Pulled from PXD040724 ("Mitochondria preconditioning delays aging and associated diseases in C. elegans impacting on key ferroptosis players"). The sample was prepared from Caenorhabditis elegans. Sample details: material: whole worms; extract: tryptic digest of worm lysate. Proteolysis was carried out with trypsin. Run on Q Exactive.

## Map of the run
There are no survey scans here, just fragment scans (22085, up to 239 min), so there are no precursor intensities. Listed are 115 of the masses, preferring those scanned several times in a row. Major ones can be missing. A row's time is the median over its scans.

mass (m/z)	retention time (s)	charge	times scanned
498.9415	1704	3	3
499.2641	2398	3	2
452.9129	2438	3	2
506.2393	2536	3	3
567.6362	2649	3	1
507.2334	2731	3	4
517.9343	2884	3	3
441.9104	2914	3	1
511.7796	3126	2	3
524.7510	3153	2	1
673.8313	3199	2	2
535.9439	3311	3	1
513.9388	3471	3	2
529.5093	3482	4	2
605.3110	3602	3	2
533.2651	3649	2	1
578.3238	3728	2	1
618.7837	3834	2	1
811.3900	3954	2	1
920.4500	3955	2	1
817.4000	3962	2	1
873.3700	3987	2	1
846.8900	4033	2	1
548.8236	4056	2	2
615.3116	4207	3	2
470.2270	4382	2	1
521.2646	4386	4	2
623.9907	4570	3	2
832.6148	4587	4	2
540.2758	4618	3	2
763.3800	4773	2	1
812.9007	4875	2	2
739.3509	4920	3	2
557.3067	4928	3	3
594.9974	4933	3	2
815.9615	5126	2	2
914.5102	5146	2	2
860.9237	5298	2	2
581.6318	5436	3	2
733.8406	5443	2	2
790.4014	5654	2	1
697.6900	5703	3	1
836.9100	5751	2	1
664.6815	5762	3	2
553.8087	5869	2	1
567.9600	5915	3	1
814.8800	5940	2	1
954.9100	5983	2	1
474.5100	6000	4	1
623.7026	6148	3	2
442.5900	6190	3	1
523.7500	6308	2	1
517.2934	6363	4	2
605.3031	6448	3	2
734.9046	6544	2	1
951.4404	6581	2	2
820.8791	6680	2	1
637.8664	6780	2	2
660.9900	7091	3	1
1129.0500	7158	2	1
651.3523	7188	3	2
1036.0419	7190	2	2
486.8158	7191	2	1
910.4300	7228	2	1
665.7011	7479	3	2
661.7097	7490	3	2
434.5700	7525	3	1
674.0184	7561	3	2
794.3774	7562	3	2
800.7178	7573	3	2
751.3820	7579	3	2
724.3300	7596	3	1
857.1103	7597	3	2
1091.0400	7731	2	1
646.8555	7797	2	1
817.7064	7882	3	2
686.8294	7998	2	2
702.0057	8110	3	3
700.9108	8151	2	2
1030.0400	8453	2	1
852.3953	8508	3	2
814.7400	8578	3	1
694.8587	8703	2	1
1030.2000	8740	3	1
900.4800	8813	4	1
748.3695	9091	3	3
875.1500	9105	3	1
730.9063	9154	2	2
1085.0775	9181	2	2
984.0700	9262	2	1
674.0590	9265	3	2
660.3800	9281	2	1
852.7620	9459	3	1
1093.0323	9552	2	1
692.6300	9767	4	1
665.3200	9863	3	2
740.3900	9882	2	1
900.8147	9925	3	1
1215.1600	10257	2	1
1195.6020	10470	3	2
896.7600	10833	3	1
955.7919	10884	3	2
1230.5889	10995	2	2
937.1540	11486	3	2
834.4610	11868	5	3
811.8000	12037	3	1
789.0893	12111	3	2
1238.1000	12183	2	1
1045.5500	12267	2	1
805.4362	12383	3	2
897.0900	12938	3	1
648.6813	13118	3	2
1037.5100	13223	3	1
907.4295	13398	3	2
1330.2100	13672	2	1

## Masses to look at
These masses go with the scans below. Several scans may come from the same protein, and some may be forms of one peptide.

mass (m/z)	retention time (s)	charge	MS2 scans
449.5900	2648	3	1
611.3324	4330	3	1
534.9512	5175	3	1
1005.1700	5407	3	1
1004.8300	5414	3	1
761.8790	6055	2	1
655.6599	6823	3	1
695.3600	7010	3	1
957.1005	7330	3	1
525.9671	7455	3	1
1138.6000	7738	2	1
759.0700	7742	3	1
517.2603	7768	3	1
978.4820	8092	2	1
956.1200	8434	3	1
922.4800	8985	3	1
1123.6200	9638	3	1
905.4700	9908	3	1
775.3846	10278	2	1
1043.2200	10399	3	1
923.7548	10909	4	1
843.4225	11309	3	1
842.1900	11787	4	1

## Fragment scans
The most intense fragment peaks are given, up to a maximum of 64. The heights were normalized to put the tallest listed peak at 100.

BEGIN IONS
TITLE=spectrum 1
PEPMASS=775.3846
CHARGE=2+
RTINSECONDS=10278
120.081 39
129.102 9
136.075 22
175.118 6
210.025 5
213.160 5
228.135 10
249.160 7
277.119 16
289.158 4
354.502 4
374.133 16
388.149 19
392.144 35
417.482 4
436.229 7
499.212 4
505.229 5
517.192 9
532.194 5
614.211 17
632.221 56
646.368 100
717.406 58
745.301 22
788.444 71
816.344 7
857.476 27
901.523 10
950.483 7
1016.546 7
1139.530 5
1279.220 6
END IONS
Proposed peptide: QEFEDLAAPIFNR
Match confidence: 0.99
Labelled peaks:
175.12 → y1
289.16 → y2
436.23 → y3
646.37 → y5
717.41 → y6
788.44 → y7
901.52 → y8
1016.55 → y9
388.15 → b3-17
517.19 → b4-17
632.22 → b5-17
745.30 → b6-17
816.34 → b7-17
277.12 → internal EF
374.13 → internal FED-18
392.14 → internal FED
505.23 → internal FEDL
120.08 → F immonium

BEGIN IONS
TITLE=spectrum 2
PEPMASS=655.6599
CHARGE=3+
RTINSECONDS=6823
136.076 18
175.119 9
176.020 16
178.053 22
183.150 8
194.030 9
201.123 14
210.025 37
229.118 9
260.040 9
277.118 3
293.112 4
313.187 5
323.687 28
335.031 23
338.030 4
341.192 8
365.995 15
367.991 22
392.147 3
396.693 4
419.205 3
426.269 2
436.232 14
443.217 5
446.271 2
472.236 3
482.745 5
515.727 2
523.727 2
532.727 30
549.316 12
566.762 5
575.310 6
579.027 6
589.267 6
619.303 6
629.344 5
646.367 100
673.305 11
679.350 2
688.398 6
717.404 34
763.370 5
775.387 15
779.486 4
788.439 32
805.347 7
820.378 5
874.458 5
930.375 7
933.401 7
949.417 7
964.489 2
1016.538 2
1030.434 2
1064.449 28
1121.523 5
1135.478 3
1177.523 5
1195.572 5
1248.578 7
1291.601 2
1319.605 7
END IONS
Against scan 1, the neutral mass is about 415.20 Da heavier. Recurring here: scan 1's y1, y3, y5, y6, y7 and y9.
Proposed peptide: MQRQEFEDLAAPIFNR
Match confidence: 0.99
Labelled peaks:
175.12 → y1
436.23 → y3
549.32 → y4
646.37 → y5
323.69 → y5(2+)
717.40 → y6
788.44 → y7
1016.54 → y9
775.39 → y13(2+)
673.31 → b5
820.38 → b6
949.42 → b7
1064.45 → b8
532.73 → b8(2+)
1177.52 → b9
589.27 → b9(2+)
1248.58 → b10
1319.61 → b11
419.21 → y3-17
629.34 → y5-17
523.73 → b8-18(2+)
1291.60 → a11
201.12 → internal DL-28
229.12 → internal DL
277.12 → internal EF
392.15 → internal FED

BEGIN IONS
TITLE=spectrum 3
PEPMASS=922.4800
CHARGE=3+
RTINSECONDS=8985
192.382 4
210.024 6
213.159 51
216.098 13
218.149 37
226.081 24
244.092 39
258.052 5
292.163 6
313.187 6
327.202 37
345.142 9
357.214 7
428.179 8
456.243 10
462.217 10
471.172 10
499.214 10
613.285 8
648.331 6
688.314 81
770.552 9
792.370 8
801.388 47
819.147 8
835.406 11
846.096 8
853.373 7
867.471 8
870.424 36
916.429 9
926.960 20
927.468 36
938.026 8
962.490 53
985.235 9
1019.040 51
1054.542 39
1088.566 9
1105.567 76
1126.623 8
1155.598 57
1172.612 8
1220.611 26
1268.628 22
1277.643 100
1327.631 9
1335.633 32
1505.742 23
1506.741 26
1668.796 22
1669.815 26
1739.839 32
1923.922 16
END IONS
Proposed peptide: IVNETTAIALAYGIYKQDLPEEDAK
Match confidence: 0.99
Labelled peaks:
218.15 → y2
462.22 → y4
688.31 → y6
801.39 → y7
916.43 → y8
1335.63 → y11
1505.74 → y13
1668.80 → y14
1739.84 → y15
870.42 → y15(2+)
926.96 → y16(2+)
962.49 → y17(2+)
1019.04 → y18(2+)
1054.54 → y19(2+)
1155.60 → y21(2+)
213.16 → b2
327.20 → b3
456.24 → b4
1268.63 → y23-17(2+)
216.10 → internal NE-28
226.08 → internal NE-18
244.09 → internal NE
292.16 → internal YK
345.14 → internal NET
357.21 → internal TAIA
471.17 → internal PEED
927.47 → y16(2+) isotope
1506.74 → y13 isotope

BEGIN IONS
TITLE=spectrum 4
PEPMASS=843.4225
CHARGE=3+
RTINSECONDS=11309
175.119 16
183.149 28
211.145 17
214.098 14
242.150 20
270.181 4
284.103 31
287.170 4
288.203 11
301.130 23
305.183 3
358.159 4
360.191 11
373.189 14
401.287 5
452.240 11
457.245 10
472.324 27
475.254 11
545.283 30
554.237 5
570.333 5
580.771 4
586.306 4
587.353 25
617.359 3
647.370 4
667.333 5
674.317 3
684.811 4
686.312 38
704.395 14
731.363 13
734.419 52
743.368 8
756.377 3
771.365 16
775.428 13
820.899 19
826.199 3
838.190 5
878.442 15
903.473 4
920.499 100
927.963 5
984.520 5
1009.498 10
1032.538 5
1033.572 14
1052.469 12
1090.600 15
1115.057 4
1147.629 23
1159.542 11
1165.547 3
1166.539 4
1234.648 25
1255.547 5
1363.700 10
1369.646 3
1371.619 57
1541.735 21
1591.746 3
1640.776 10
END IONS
Proposed peptide: LQMVNTSYDLESGGIWFDALIR
Match confidence: 0.99
Labelled peaks:
175.12 → y1
288.20 → y2
401.29 → y3
472.32 → y4
587.35 → y5
734.42 → y6
920.50 → y7
1033.57 → y8
1090.60 → y9
1147.63 → y10
1234.65 → y11
1363.70 → y12
242.15 → b2
373.19 → b3
586.31 → b5
1052.47 → b9
1165.55 → b10
570.33 → y5-17
903.47 → y7-17
452.24 → y7-17(2+)
756.38 → b7-18
1591.75 → b15-17
358.16 → internal DLE

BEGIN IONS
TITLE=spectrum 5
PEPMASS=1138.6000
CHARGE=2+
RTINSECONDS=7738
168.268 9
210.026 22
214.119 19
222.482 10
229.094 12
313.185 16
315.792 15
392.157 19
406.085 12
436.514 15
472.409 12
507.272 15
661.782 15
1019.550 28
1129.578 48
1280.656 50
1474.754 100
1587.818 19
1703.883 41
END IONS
Proposed peptide: NVVFLDIGHSSTQASLVAFNR via the M+1 peak
Match confidence: 0.90
Labelled peaks:
507.27 → y4
1280.66 → y12
1474.75 → y14
1587.82 → y15
214.12 → b2
313.19 → b3
1129.58 → p-17(2+)

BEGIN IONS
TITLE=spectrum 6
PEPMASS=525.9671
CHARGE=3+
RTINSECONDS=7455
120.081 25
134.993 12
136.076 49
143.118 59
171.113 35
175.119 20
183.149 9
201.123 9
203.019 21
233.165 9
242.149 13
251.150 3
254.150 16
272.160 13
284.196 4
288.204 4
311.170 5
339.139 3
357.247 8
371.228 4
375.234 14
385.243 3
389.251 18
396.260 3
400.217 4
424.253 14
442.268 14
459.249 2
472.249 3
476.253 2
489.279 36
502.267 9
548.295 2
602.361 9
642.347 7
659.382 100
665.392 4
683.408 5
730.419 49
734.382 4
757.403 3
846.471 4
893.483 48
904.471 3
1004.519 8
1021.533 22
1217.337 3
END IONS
Proposed peptide: AVLSAIQYAGLNSLR
Match confidence: 0.99
Labelled peaks:
175.12 → y1
288.20 → y2
375.23 → y3
489.28 → y4
602.36 → y5
659.38 → y6
730.42 → y7
893.48 → y8
1021.53 → y9
171.11 → b2
284.20 → b3
371.23 → b4
442.27 → b5
683.41 → b7
846.47 → b8
472.25 → y4-17
1004.52 → y9-17
502.27 → y9-18(2+)
424.25 → b5-18
665.39 → b7-18
143.12 → a2
201.12 → internal LS
242.15 → internal IQ
254.15 → internal LSA-18
272.16 → internal LSA
385.24 → internal LSAI
400.22 → internal SAIQ
476.25 → internal AIQY
136.08 → Y immonium

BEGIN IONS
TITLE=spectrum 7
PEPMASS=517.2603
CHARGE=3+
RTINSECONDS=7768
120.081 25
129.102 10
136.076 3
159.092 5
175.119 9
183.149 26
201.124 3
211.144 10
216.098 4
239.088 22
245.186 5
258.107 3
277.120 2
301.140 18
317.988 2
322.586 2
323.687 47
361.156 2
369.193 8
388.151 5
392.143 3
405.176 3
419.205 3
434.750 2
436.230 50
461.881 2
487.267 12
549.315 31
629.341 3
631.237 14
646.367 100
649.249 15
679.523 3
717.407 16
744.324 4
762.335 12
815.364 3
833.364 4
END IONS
Same neutral mass as scan 1, in a different charge state, but 42 min earlier. Recurring here: scan 1's y1, y3, y5 and y6.
Proposed peptide: QEFEDLAAPIFNR
Match confidence: 0.99
Labelled peaks:
175.12 → y1
436.23 → y3
549.32 → y4
646.37 → y5
323.69 → y5(2+)
717.41 → y6
258.11 → b2
405.18 → b3
649.25 → b5
762.34 → b6
833.36 → b7
419.21 → y3-17
629.34 → y5-17
388.15 → b3-17
631.24 → b5-18
744.32 → b6-18
815.36 → b7-18
183.15 → internal PI-28
211.14 → internal PI
277.12 → internal EF
392.14 → internal FED
120.08 → F immonium

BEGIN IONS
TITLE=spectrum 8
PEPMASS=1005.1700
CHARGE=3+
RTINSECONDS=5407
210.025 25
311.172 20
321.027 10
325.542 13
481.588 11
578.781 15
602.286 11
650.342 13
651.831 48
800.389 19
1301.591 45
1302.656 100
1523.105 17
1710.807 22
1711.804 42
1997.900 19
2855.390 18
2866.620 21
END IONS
Proposed peptide: SGPFNVEAHYAQPNVVPHNQVHIGSWK via the M+1 peak
Match confidence: 0.60
Labelled peaks:
1302.66 → y11
651.83 → y11(2+)
602.29 → b6
1710.81 → b16
1711.80 → b16 isotope

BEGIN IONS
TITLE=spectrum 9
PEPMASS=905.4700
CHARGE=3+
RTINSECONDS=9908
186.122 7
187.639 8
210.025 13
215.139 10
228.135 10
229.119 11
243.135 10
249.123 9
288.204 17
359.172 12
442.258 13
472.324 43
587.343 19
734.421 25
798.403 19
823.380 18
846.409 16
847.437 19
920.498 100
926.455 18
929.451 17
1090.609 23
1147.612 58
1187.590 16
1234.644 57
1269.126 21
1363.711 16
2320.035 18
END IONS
Proposed peptide: GKLQMVNTSYDLESGGIWFDALIR via the M+1 peak
Match confidence: 0.80
Competing matches: GKLQMVN[Deamidated]TSYDLESGGIWFDALIR, 0.10
Either deamidation, or the instrument picked a heavier isotope.
Labelled peaks for the leading candidate:
288.20 → y2
472.32 → y4
587.34 → y5
734.42 → y6
920.50 → y7
1090.61 → y9
1147.61 → y10
1234.64 → y11
1363.71 → y12
186.12 → b2
215.14 → internal LE-28
228.14 → internal GGI
229.12 → internal DL
243.14 → internal LE
359.17 → internal QMV

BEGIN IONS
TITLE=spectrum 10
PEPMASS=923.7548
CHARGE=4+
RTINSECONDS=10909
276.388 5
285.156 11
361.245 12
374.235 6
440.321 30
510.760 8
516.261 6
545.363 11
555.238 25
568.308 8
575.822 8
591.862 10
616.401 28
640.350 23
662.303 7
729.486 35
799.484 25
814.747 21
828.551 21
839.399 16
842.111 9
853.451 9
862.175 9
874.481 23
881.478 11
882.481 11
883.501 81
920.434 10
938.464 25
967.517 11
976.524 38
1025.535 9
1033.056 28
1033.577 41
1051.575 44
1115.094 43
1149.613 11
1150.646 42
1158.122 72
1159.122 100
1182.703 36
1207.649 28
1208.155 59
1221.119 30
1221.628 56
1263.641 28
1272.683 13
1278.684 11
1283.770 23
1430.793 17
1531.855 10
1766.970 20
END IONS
Proposed peptide: VVKLPNDDIGVQVSYLGEPHTFTPEQVLAALLTK
Match confidence: 0.99
Labelled peaks:
361.25 → y3
545.36 → y5
616.40 → y6
729.49 → y7
828.55 → y8
1182.70 → y11
591.86 → y11(2+)
1283.77 → y12
1531.86 → y14
883.50 → y16(2+)
976.52 → y18(2+)
1033.06 → y19(2+)
1158.12 → y21(2+)
1207.65 → y22(2+)
440.32 → b4
881.48 → b8
1051.58 → b10
1150.65 → b11
575.82 → b11(2+)
1278.68 → b12
874.48 → y16-18(2+)
967.52 → y18-18(2+)
1149.61 → y21-17(2+)
1033.58 → b10-18
285.16 → internal GVQ
555.24 → internal PNDDI
882.48 → b8 isotope
1208.16 → y22(2+) isotope

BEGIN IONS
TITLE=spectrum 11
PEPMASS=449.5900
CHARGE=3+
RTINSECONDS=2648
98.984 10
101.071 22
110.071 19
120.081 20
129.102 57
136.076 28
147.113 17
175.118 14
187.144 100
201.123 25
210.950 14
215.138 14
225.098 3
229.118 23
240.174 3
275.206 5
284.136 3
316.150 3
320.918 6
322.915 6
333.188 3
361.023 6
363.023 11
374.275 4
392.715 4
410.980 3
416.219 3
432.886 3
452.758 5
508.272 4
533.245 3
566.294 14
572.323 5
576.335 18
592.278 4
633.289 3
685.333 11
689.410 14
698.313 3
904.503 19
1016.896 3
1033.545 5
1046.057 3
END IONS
Proposed peptide: TIVESQLSDVKK
Match confidence: 0.99
Labelled peaks:
147.11 → y1
275.21 → y2
374.28 → y3
576.34 → y5
689.41 → y6
904.50 → y8
452.76 → y8(2+)
1033.55 → y9
215.14 → b2
129.10 → y1-18
508.27 → y9-18(2+)
187.14 → a2
316.15 → internal VES
101.07 → Q immonium

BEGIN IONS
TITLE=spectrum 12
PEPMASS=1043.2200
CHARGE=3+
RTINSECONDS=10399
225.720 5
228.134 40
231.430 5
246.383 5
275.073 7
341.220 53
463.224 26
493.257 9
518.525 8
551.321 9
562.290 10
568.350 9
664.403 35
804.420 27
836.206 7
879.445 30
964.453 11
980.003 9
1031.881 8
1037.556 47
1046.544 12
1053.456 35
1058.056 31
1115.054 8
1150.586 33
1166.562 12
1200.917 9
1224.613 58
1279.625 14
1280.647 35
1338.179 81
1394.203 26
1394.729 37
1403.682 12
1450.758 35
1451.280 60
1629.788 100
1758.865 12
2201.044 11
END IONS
Proposed peptide: QVLINLFADGVSIKPEEIDEIEIVGGSSR
Match confidence: 0.90
Labelled peaks:
463.22 → y5
562.29 → y6
804.42 → y8
1046.54 → y10
1403.68 → y13
1629.79 → y15
879.45 → y16(2+)
1115.05 → y21(2+)
1150.59 → y22(2+)
1280.65 → y24(2+)
1394.20 → y26(2+)
1450.76 → y27(2+)
228.13 → b2
341.22 → b3
568.35 → b5
551.32 → b5-17
664.40 → b6-17
1037.56 → p-17(3+)

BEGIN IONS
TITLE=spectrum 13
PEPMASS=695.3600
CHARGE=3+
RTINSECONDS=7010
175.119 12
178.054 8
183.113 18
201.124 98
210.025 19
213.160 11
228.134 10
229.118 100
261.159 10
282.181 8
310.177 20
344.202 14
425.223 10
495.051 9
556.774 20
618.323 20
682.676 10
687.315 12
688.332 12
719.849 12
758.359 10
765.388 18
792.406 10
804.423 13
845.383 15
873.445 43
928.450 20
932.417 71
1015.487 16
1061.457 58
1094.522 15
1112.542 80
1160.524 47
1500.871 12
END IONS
Proposed peptide: KVSDC[Carbamidomethyl]VLAVPSYFTDVQR
Match confidence: 0.90
Labelled peaks:
175.12 → y1
618.32 → y5
765.39 → y6
928.45 → y7
1015.49 → y8
1112.54 → y9
556.77 → y9(2+)
873.45 → b8
1094.52 → y9-18
Looks chimeric with: EVVESSAFDMFK (2+, m/z 694.82): b2 229.12, y3 425.22, y5 687.32, y6 758.36, y7 845.38, y8 932.42, y9 1061.46, y10 1160.52

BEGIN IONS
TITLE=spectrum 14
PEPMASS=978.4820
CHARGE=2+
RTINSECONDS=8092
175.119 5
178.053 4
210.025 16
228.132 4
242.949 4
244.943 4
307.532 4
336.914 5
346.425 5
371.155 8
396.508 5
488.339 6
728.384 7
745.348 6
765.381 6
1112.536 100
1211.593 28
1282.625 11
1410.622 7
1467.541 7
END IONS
Relative to scan 13, this peptide measures about 128.11 Da lighter. Shared peaks include that scan's y1, y6 and y9. Moved by the same mass: scan 13's b8 to 745.35 (b7 here).
Proposed peptide: VSDC[Carbamidomethyl]VLAVPSYFTDVQR
Match confidence: 0.90
Labelled peaks:
175.12 → y1
765.38 → y6
1112.54 → y9
1211.59 → y10
1282.63 → y11
745.35 → b7
228.13 → internal VQ

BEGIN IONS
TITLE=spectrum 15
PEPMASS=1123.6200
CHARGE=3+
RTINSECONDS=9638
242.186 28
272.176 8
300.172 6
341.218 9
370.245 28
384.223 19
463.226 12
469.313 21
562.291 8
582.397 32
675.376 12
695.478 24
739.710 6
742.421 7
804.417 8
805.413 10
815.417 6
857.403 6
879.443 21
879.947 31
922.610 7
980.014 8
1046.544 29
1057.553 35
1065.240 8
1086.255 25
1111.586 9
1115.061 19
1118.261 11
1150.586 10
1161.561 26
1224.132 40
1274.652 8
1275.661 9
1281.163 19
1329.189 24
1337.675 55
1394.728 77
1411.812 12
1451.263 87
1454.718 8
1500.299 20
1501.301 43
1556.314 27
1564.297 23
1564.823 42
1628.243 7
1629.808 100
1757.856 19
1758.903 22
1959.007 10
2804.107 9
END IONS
Compared with scan 12, this peptide measures about 241.20 Da heavier. The peaks in common include scan 12's y5, y6, y8, y10, y15, y16(2+), y21(2+) and y22(2+).
Proposed peptide: IKQVLINLFADGVSIKPEEIDEIEIVGGSSR
Match confidence: 0.99
Labelled peaks:
463.23 → y5
562.29 → y6
675.38 → y7
804.42 → y8
1046.54 → y10
1161.56 → y11
1274.65 → y12
1629.81 → y15
879.44 → y16(2+)
1057.55 → y20(2+)
1115.06 → y21(2+)
1150.59 → y22(2+)
1224.13 → y23(2+)
1337.68 → y25(2+)
1500.30 → y28(2+)
242.19 → b2
370.25 → b3
469.31 → b4
582.40 → b5
695.48 → b6
922.61 → b8
1411.81 → b13
1329.19 → y25-17(2+)
341.22 → internal QVL
879.95 → y16(2+) isotope
1275.66 → y12 isotope

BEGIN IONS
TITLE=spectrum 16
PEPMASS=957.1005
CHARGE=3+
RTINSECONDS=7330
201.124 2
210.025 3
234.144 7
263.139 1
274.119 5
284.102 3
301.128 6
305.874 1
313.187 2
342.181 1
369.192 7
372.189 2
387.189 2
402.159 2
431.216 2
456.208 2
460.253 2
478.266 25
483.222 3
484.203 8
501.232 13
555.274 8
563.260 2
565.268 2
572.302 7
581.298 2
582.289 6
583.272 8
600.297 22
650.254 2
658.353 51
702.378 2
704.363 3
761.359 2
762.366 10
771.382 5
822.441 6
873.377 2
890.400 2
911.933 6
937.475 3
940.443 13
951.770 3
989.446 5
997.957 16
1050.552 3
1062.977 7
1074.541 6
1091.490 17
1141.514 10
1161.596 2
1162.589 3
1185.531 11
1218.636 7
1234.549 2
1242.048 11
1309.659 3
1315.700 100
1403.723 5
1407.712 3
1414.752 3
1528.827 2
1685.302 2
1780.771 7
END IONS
Proposed peptide: LSWNSTGEN[Deamidated]GGENDVFSPRDEVPFSK
Match confidence: 0.90
Labelled peaks:
234.14 → y2
478.27 → y4
1161.60 → y10
581.30 → y10(2+)
704.36 → y12(2+)
911.93 → y16(2+)
940.44 → y17(2+)
997.96 → y18(2+)
1141.51 → y21(2+)
1242.05 → y23(2+)
890.40 → y24(3+)
201.12 → b2
460.25 → y4-18
989.45 → y18-17(2+)
369.19 → b3-18

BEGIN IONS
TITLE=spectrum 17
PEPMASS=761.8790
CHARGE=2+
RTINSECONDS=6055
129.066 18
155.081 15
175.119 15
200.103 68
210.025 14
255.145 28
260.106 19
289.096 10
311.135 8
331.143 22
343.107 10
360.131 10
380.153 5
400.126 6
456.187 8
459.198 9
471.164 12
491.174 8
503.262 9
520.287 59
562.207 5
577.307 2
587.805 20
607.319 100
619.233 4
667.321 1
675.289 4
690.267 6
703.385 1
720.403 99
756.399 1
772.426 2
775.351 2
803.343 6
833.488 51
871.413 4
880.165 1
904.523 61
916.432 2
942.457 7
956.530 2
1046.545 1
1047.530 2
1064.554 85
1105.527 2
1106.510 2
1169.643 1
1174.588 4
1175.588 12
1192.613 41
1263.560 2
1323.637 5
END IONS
Proposed peptide: GAAMQC[Carbamidomethyl]AILSPTFR
Match confidence: 0.99
Labelled peaks:
175.12 → y1
520.29 → y4
607.32 → y5
720.40 → y6
833.49 → y7
904.52 → y8
1064.55 → y9
1192.61 → y10
129.07 → b2
200.10 → b3
331.14 → b4
459.20 → b5
619.23 → b6
690.27 → b7
916.43 → b9
503.26 → y4-17
1046.55 → y9-18
1047.53 → y9-17
1175.59 → y10-17
587.81 → y10-18(2+)
260.11 → internal MQ
289.10 → internal QC[Carbamidomethyl]
360.13 → internal QC[Carbamidomethyl]A
491.17 → internal AMQC[Carbamidomethyl]

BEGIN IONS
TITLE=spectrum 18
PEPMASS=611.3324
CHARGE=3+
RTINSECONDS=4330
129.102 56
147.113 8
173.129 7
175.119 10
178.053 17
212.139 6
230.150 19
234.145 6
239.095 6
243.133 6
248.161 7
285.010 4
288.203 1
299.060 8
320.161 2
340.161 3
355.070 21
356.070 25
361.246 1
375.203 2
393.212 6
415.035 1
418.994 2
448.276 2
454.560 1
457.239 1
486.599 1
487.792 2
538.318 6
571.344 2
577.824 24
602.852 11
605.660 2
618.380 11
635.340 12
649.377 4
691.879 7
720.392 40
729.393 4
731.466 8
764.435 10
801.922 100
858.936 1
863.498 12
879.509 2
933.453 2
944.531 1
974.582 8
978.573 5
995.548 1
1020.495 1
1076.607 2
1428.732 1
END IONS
Proposed peptide: TKYGIDAATSPRPWLR
Match confidence: 0.99
Labelled peaks:
175.12 → y1
288.20 → y2
577.82 → y10(2+)
635.34 → y11(2+)
691.88 → y12(2+)
720.39 → y13(2+)
801.92 → y14(2+)
230.15 → b2
393.21 → b3
995.55 → y8-17
212.14 → b2-18
375.20 → b3-18
605.66 → p-17(3+)

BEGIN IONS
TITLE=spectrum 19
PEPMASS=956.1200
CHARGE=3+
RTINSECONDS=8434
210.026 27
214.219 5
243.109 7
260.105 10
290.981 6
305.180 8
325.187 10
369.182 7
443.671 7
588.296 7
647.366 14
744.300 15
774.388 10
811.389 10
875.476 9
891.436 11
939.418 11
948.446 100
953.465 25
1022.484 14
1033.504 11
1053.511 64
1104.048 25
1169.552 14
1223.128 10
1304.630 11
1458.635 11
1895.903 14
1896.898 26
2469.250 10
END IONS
Proposed peptide: QMSANQTPIPLNIEC[Carbamidomethyl]FMEDKDVTGK
Match confidence: 0.90
Labelled peaks:
305.18 → y3
647.37 → y6
891.44 → y8
1022.48 → y9
1169.55 → y10
1458.64 → y12
1895.90 → y16
948.45 → y16(2+)
1053.51 → y18(2+)
1104.05 → y19(2+)
260.11 → b2
744.30 → b7-17
953.47 → b9-18
243.11 → internal NQ
325.19 → internal PLN
1896.90 → y16 isotope

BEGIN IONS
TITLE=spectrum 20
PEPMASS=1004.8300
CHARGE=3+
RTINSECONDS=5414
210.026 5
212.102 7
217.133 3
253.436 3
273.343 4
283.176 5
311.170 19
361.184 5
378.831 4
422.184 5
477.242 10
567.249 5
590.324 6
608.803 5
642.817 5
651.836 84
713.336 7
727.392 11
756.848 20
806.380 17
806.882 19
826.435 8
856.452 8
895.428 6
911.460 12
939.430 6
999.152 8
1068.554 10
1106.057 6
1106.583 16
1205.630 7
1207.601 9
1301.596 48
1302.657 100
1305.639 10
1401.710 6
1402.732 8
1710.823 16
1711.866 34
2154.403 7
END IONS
Proposed peptide: SGPFNVEAHYAQPNVVPHNQVHIGSWK
Match confidence: 0.90
Labelled peaks:
477.24 → y4
590.32 → y5
727.39 → y6
1068.55 → y9
1205.63 → y10
1302.66 → y11
651.84 → y11(2+)
856.45 → y15(2+)
1106.06 → y19(2+)
939.43 → b9
1301.60 → b12
756.85 → b14(2+)
806.38 → b15(2+)
1710.82 → b16
713.34 → b7-18
895.43 → b17-18(2+)
999.15 → p-17(3+)
212.10 → internal PN
311.17 → internal PNV
361.18 → internal FNV
806.88 → b15(2+) isotope

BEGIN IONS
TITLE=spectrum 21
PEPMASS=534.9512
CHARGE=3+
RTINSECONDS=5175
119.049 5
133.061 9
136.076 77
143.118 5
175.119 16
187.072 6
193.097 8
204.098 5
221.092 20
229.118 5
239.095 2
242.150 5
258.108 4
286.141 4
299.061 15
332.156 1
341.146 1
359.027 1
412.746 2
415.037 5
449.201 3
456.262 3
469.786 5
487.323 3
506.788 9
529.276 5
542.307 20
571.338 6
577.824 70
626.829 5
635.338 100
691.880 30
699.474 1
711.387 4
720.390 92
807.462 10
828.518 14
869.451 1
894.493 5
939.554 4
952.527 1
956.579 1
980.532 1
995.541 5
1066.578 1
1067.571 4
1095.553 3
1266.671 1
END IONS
Relative to scan 18, the neutral mass is about 229.14 Da lighter. The peaks in common include that scan's y1, y10(2+), y11(2+), y12(2+) and y13(2+).
Proposed peptide: YGIDAATSPRPWLR
Match confidence: 0.99
Labelled peaks:
175.12 → y1
571.34 → y4
412.75 → y6(2+)
456.26 → y7(2+)
506.79 → y8(2+)
542.31 → y9(2+)
577.82 → y10(2+)
635.34 → y11(2+)
691.88 → y12(2+)
720.39 → y13(2+)
221.09 → b2
449.20 → b4
807.46 → y6-17
894.49 → y7-17
995.54 → y8-17
1066.58 → y9-17
626.83 → y11-17(2+)
711.39 → y13-18(2+)
193.10 → a2
529.28 → p-17(3+)
187.07 → internal DA
229.12 → internal ID
258.11 → internal DAA
286.14 → internal GID
136.08 → Y immonium
Looks chimeric with: IQEIVQLVK (2+, m/z 535.33): b2 242.15, y4 487.32, y6 699.47, y7 828.52, y8 956.58

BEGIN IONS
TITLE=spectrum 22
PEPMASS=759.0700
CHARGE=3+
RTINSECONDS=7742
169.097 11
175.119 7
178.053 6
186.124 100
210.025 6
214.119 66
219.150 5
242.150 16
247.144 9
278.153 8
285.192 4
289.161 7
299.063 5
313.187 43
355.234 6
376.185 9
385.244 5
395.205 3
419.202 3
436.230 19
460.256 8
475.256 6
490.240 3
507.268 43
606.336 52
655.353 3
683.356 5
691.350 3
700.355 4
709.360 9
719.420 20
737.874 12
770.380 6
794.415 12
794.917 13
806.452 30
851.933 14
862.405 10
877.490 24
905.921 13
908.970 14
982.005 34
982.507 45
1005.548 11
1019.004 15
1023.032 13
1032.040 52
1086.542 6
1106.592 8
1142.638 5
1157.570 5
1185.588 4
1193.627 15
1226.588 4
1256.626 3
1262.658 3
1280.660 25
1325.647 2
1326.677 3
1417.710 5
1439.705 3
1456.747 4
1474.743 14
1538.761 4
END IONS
Proposed peptide: NVVFLDIGHSSTQASLVAFNR
Match confidence: 0.99
Labelled peaks:
175.12 → y1
289.16 → y2
436.23 → y3
507.27 → y4
606.34 → y5
719.42 → y6
806.45 → y7
877.49 → y8
1005.55 → y9
1106.59 → y10
1193.63 → y11
1280.66 → y12
1417.71 → y13
709.36 → y13(2+)
1474.74 → y14
737.87 → y14(2+)
794.42 → y15(2+)
851.93 → y16(2+)
982.01 → y18(2+)
214.12 → b2
313.19 → b3
460.26 → b4
419.20 → y3-17
490.24 → y4-17
1262.66 → y12-18
700.36 → y13-18(2+)
1023.03 → y19-17(2+)
1538.76 → b15-18
770.38 → b15-17(2+)
186.12 → a2
285.19 → a3
219.15 → internal VF-28
247.14 → internal VF
376.19 → internal FLD
395.21 → internal IGHS
475.26 → internal VFLD
794.92 → y15(2+) isotope
982.51 → y18(2+) isotope

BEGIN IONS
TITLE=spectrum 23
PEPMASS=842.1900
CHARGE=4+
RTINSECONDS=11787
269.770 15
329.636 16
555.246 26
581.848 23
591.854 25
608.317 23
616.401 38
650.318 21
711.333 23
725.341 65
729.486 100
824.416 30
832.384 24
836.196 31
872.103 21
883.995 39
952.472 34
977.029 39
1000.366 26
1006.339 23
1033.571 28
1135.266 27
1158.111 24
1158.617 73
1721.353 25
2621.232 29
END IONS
Against scan 10, this peptide measures about 326.26 Da lighter. Recurring here: scan 10's y6, y7, y11(2+) and y21(2+).
Proposed peptide: LPNDDIGVQVSYLGEPHTFTPEQVLAALLTK
Match confidence: 0.90
Labelled peaks:
616.40 → y6
729.49 → y7
591.85 → y11(2+)
1158.11 → y21(2+)
555.25 → b5
725.34 → b7
824.42 → b8
952.47 → b9
650.32 → b6-18

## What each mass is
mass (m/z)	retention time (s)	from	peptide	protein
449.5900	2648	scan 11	TIVESQLSDVKK	hsp-110
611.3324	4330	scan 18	TKYGIDAATSPRPWLR	hsp-110
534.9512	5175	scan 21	YGIDAATSPRPWLR	hsp-110
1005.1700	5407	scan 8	SGPFNVEAHYAQPNVVPHNQVHIGSWK via the M+1 peak (uncertain)	hsp-110, if the peptide is right
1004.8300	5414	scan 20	SGPFNVEAHYAQPNVVPHNQVHIGSWK	hsp-110
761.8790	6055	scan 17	GAAMQC[Carbamidomethyl]AILSPTFR	hsp-110
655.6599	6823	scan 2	MQRQEFEDLAAPIFNR	hsp-110
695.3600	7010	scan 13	KVSDC[Carbamidomethyl]VLAVPSYFTDVQR	hsp-110
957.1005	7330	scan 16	LSWNSTGEN[Deamidated]GGENDVFSPRDEVPFSK	hsp-110
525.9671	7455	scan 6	AVLSAIQYAGLNSLR	hsp-110
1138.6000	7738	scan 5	NVVFLDIGHSSTQASLVAFNR via the M+1 peak	hsp-110
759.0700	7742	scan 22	NVVFLDIGHSSTQASLVAFNR	hsp-110
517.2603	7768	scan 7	QEFEDLAAPIFNR	hsp-110
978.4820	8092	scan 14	VSDC[Carbamidomethyl]VLAVPSYFTDVQR	hsp-110
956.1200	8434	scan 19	QMSANQTPIPLNIEC[Carbamidomethyl]FMEDKDVTGK	hsp-110
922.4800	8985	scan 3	IVNETTAIALAYGIYKQDLPEEDAK	hsp-110
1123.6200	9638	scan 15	IKQVLINLFADGVSIKPEEIDEIEIVGGSSR	hsp-110
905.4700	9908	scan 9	GKLQMVNTSYDLESGGIWFDALIR via the M+1 peak (uncertain)	hsp-110
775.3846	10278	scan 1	QEFEDLAAPIFNR	hsp-110
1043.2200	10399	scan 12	QVLINLFADGVSIKPEEIDEIEIVGGSSR	hsp-110
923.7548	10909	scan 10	VVKLPNDDIGVQVSYLGEPHTFTPEQVLAALLTK	hsp-110
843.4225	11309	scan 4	LQMVNTSYDLESGGIWFDALIR	hsp-110
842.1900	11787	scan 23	LPNDDIGVQVSYLGEPHTFTPEQVLAALLTK	hsp-110

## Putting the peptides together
- Scans 1, 2, 3, 4, 5, 6, 7, 9, 10, 11, 12, 13, 14, 15, 16, 17, 18, 19, 20, 21, 22 and 23: 20 peptides of Heat shock protein 110 (hsp-110, Q05036). These scans cover residues 91-124, 127-155, 157-196, 199-243, 252-267, 278-349, 378-391, 407-432 and 439-465 of its 776 residues. Scan 8 may belong here too.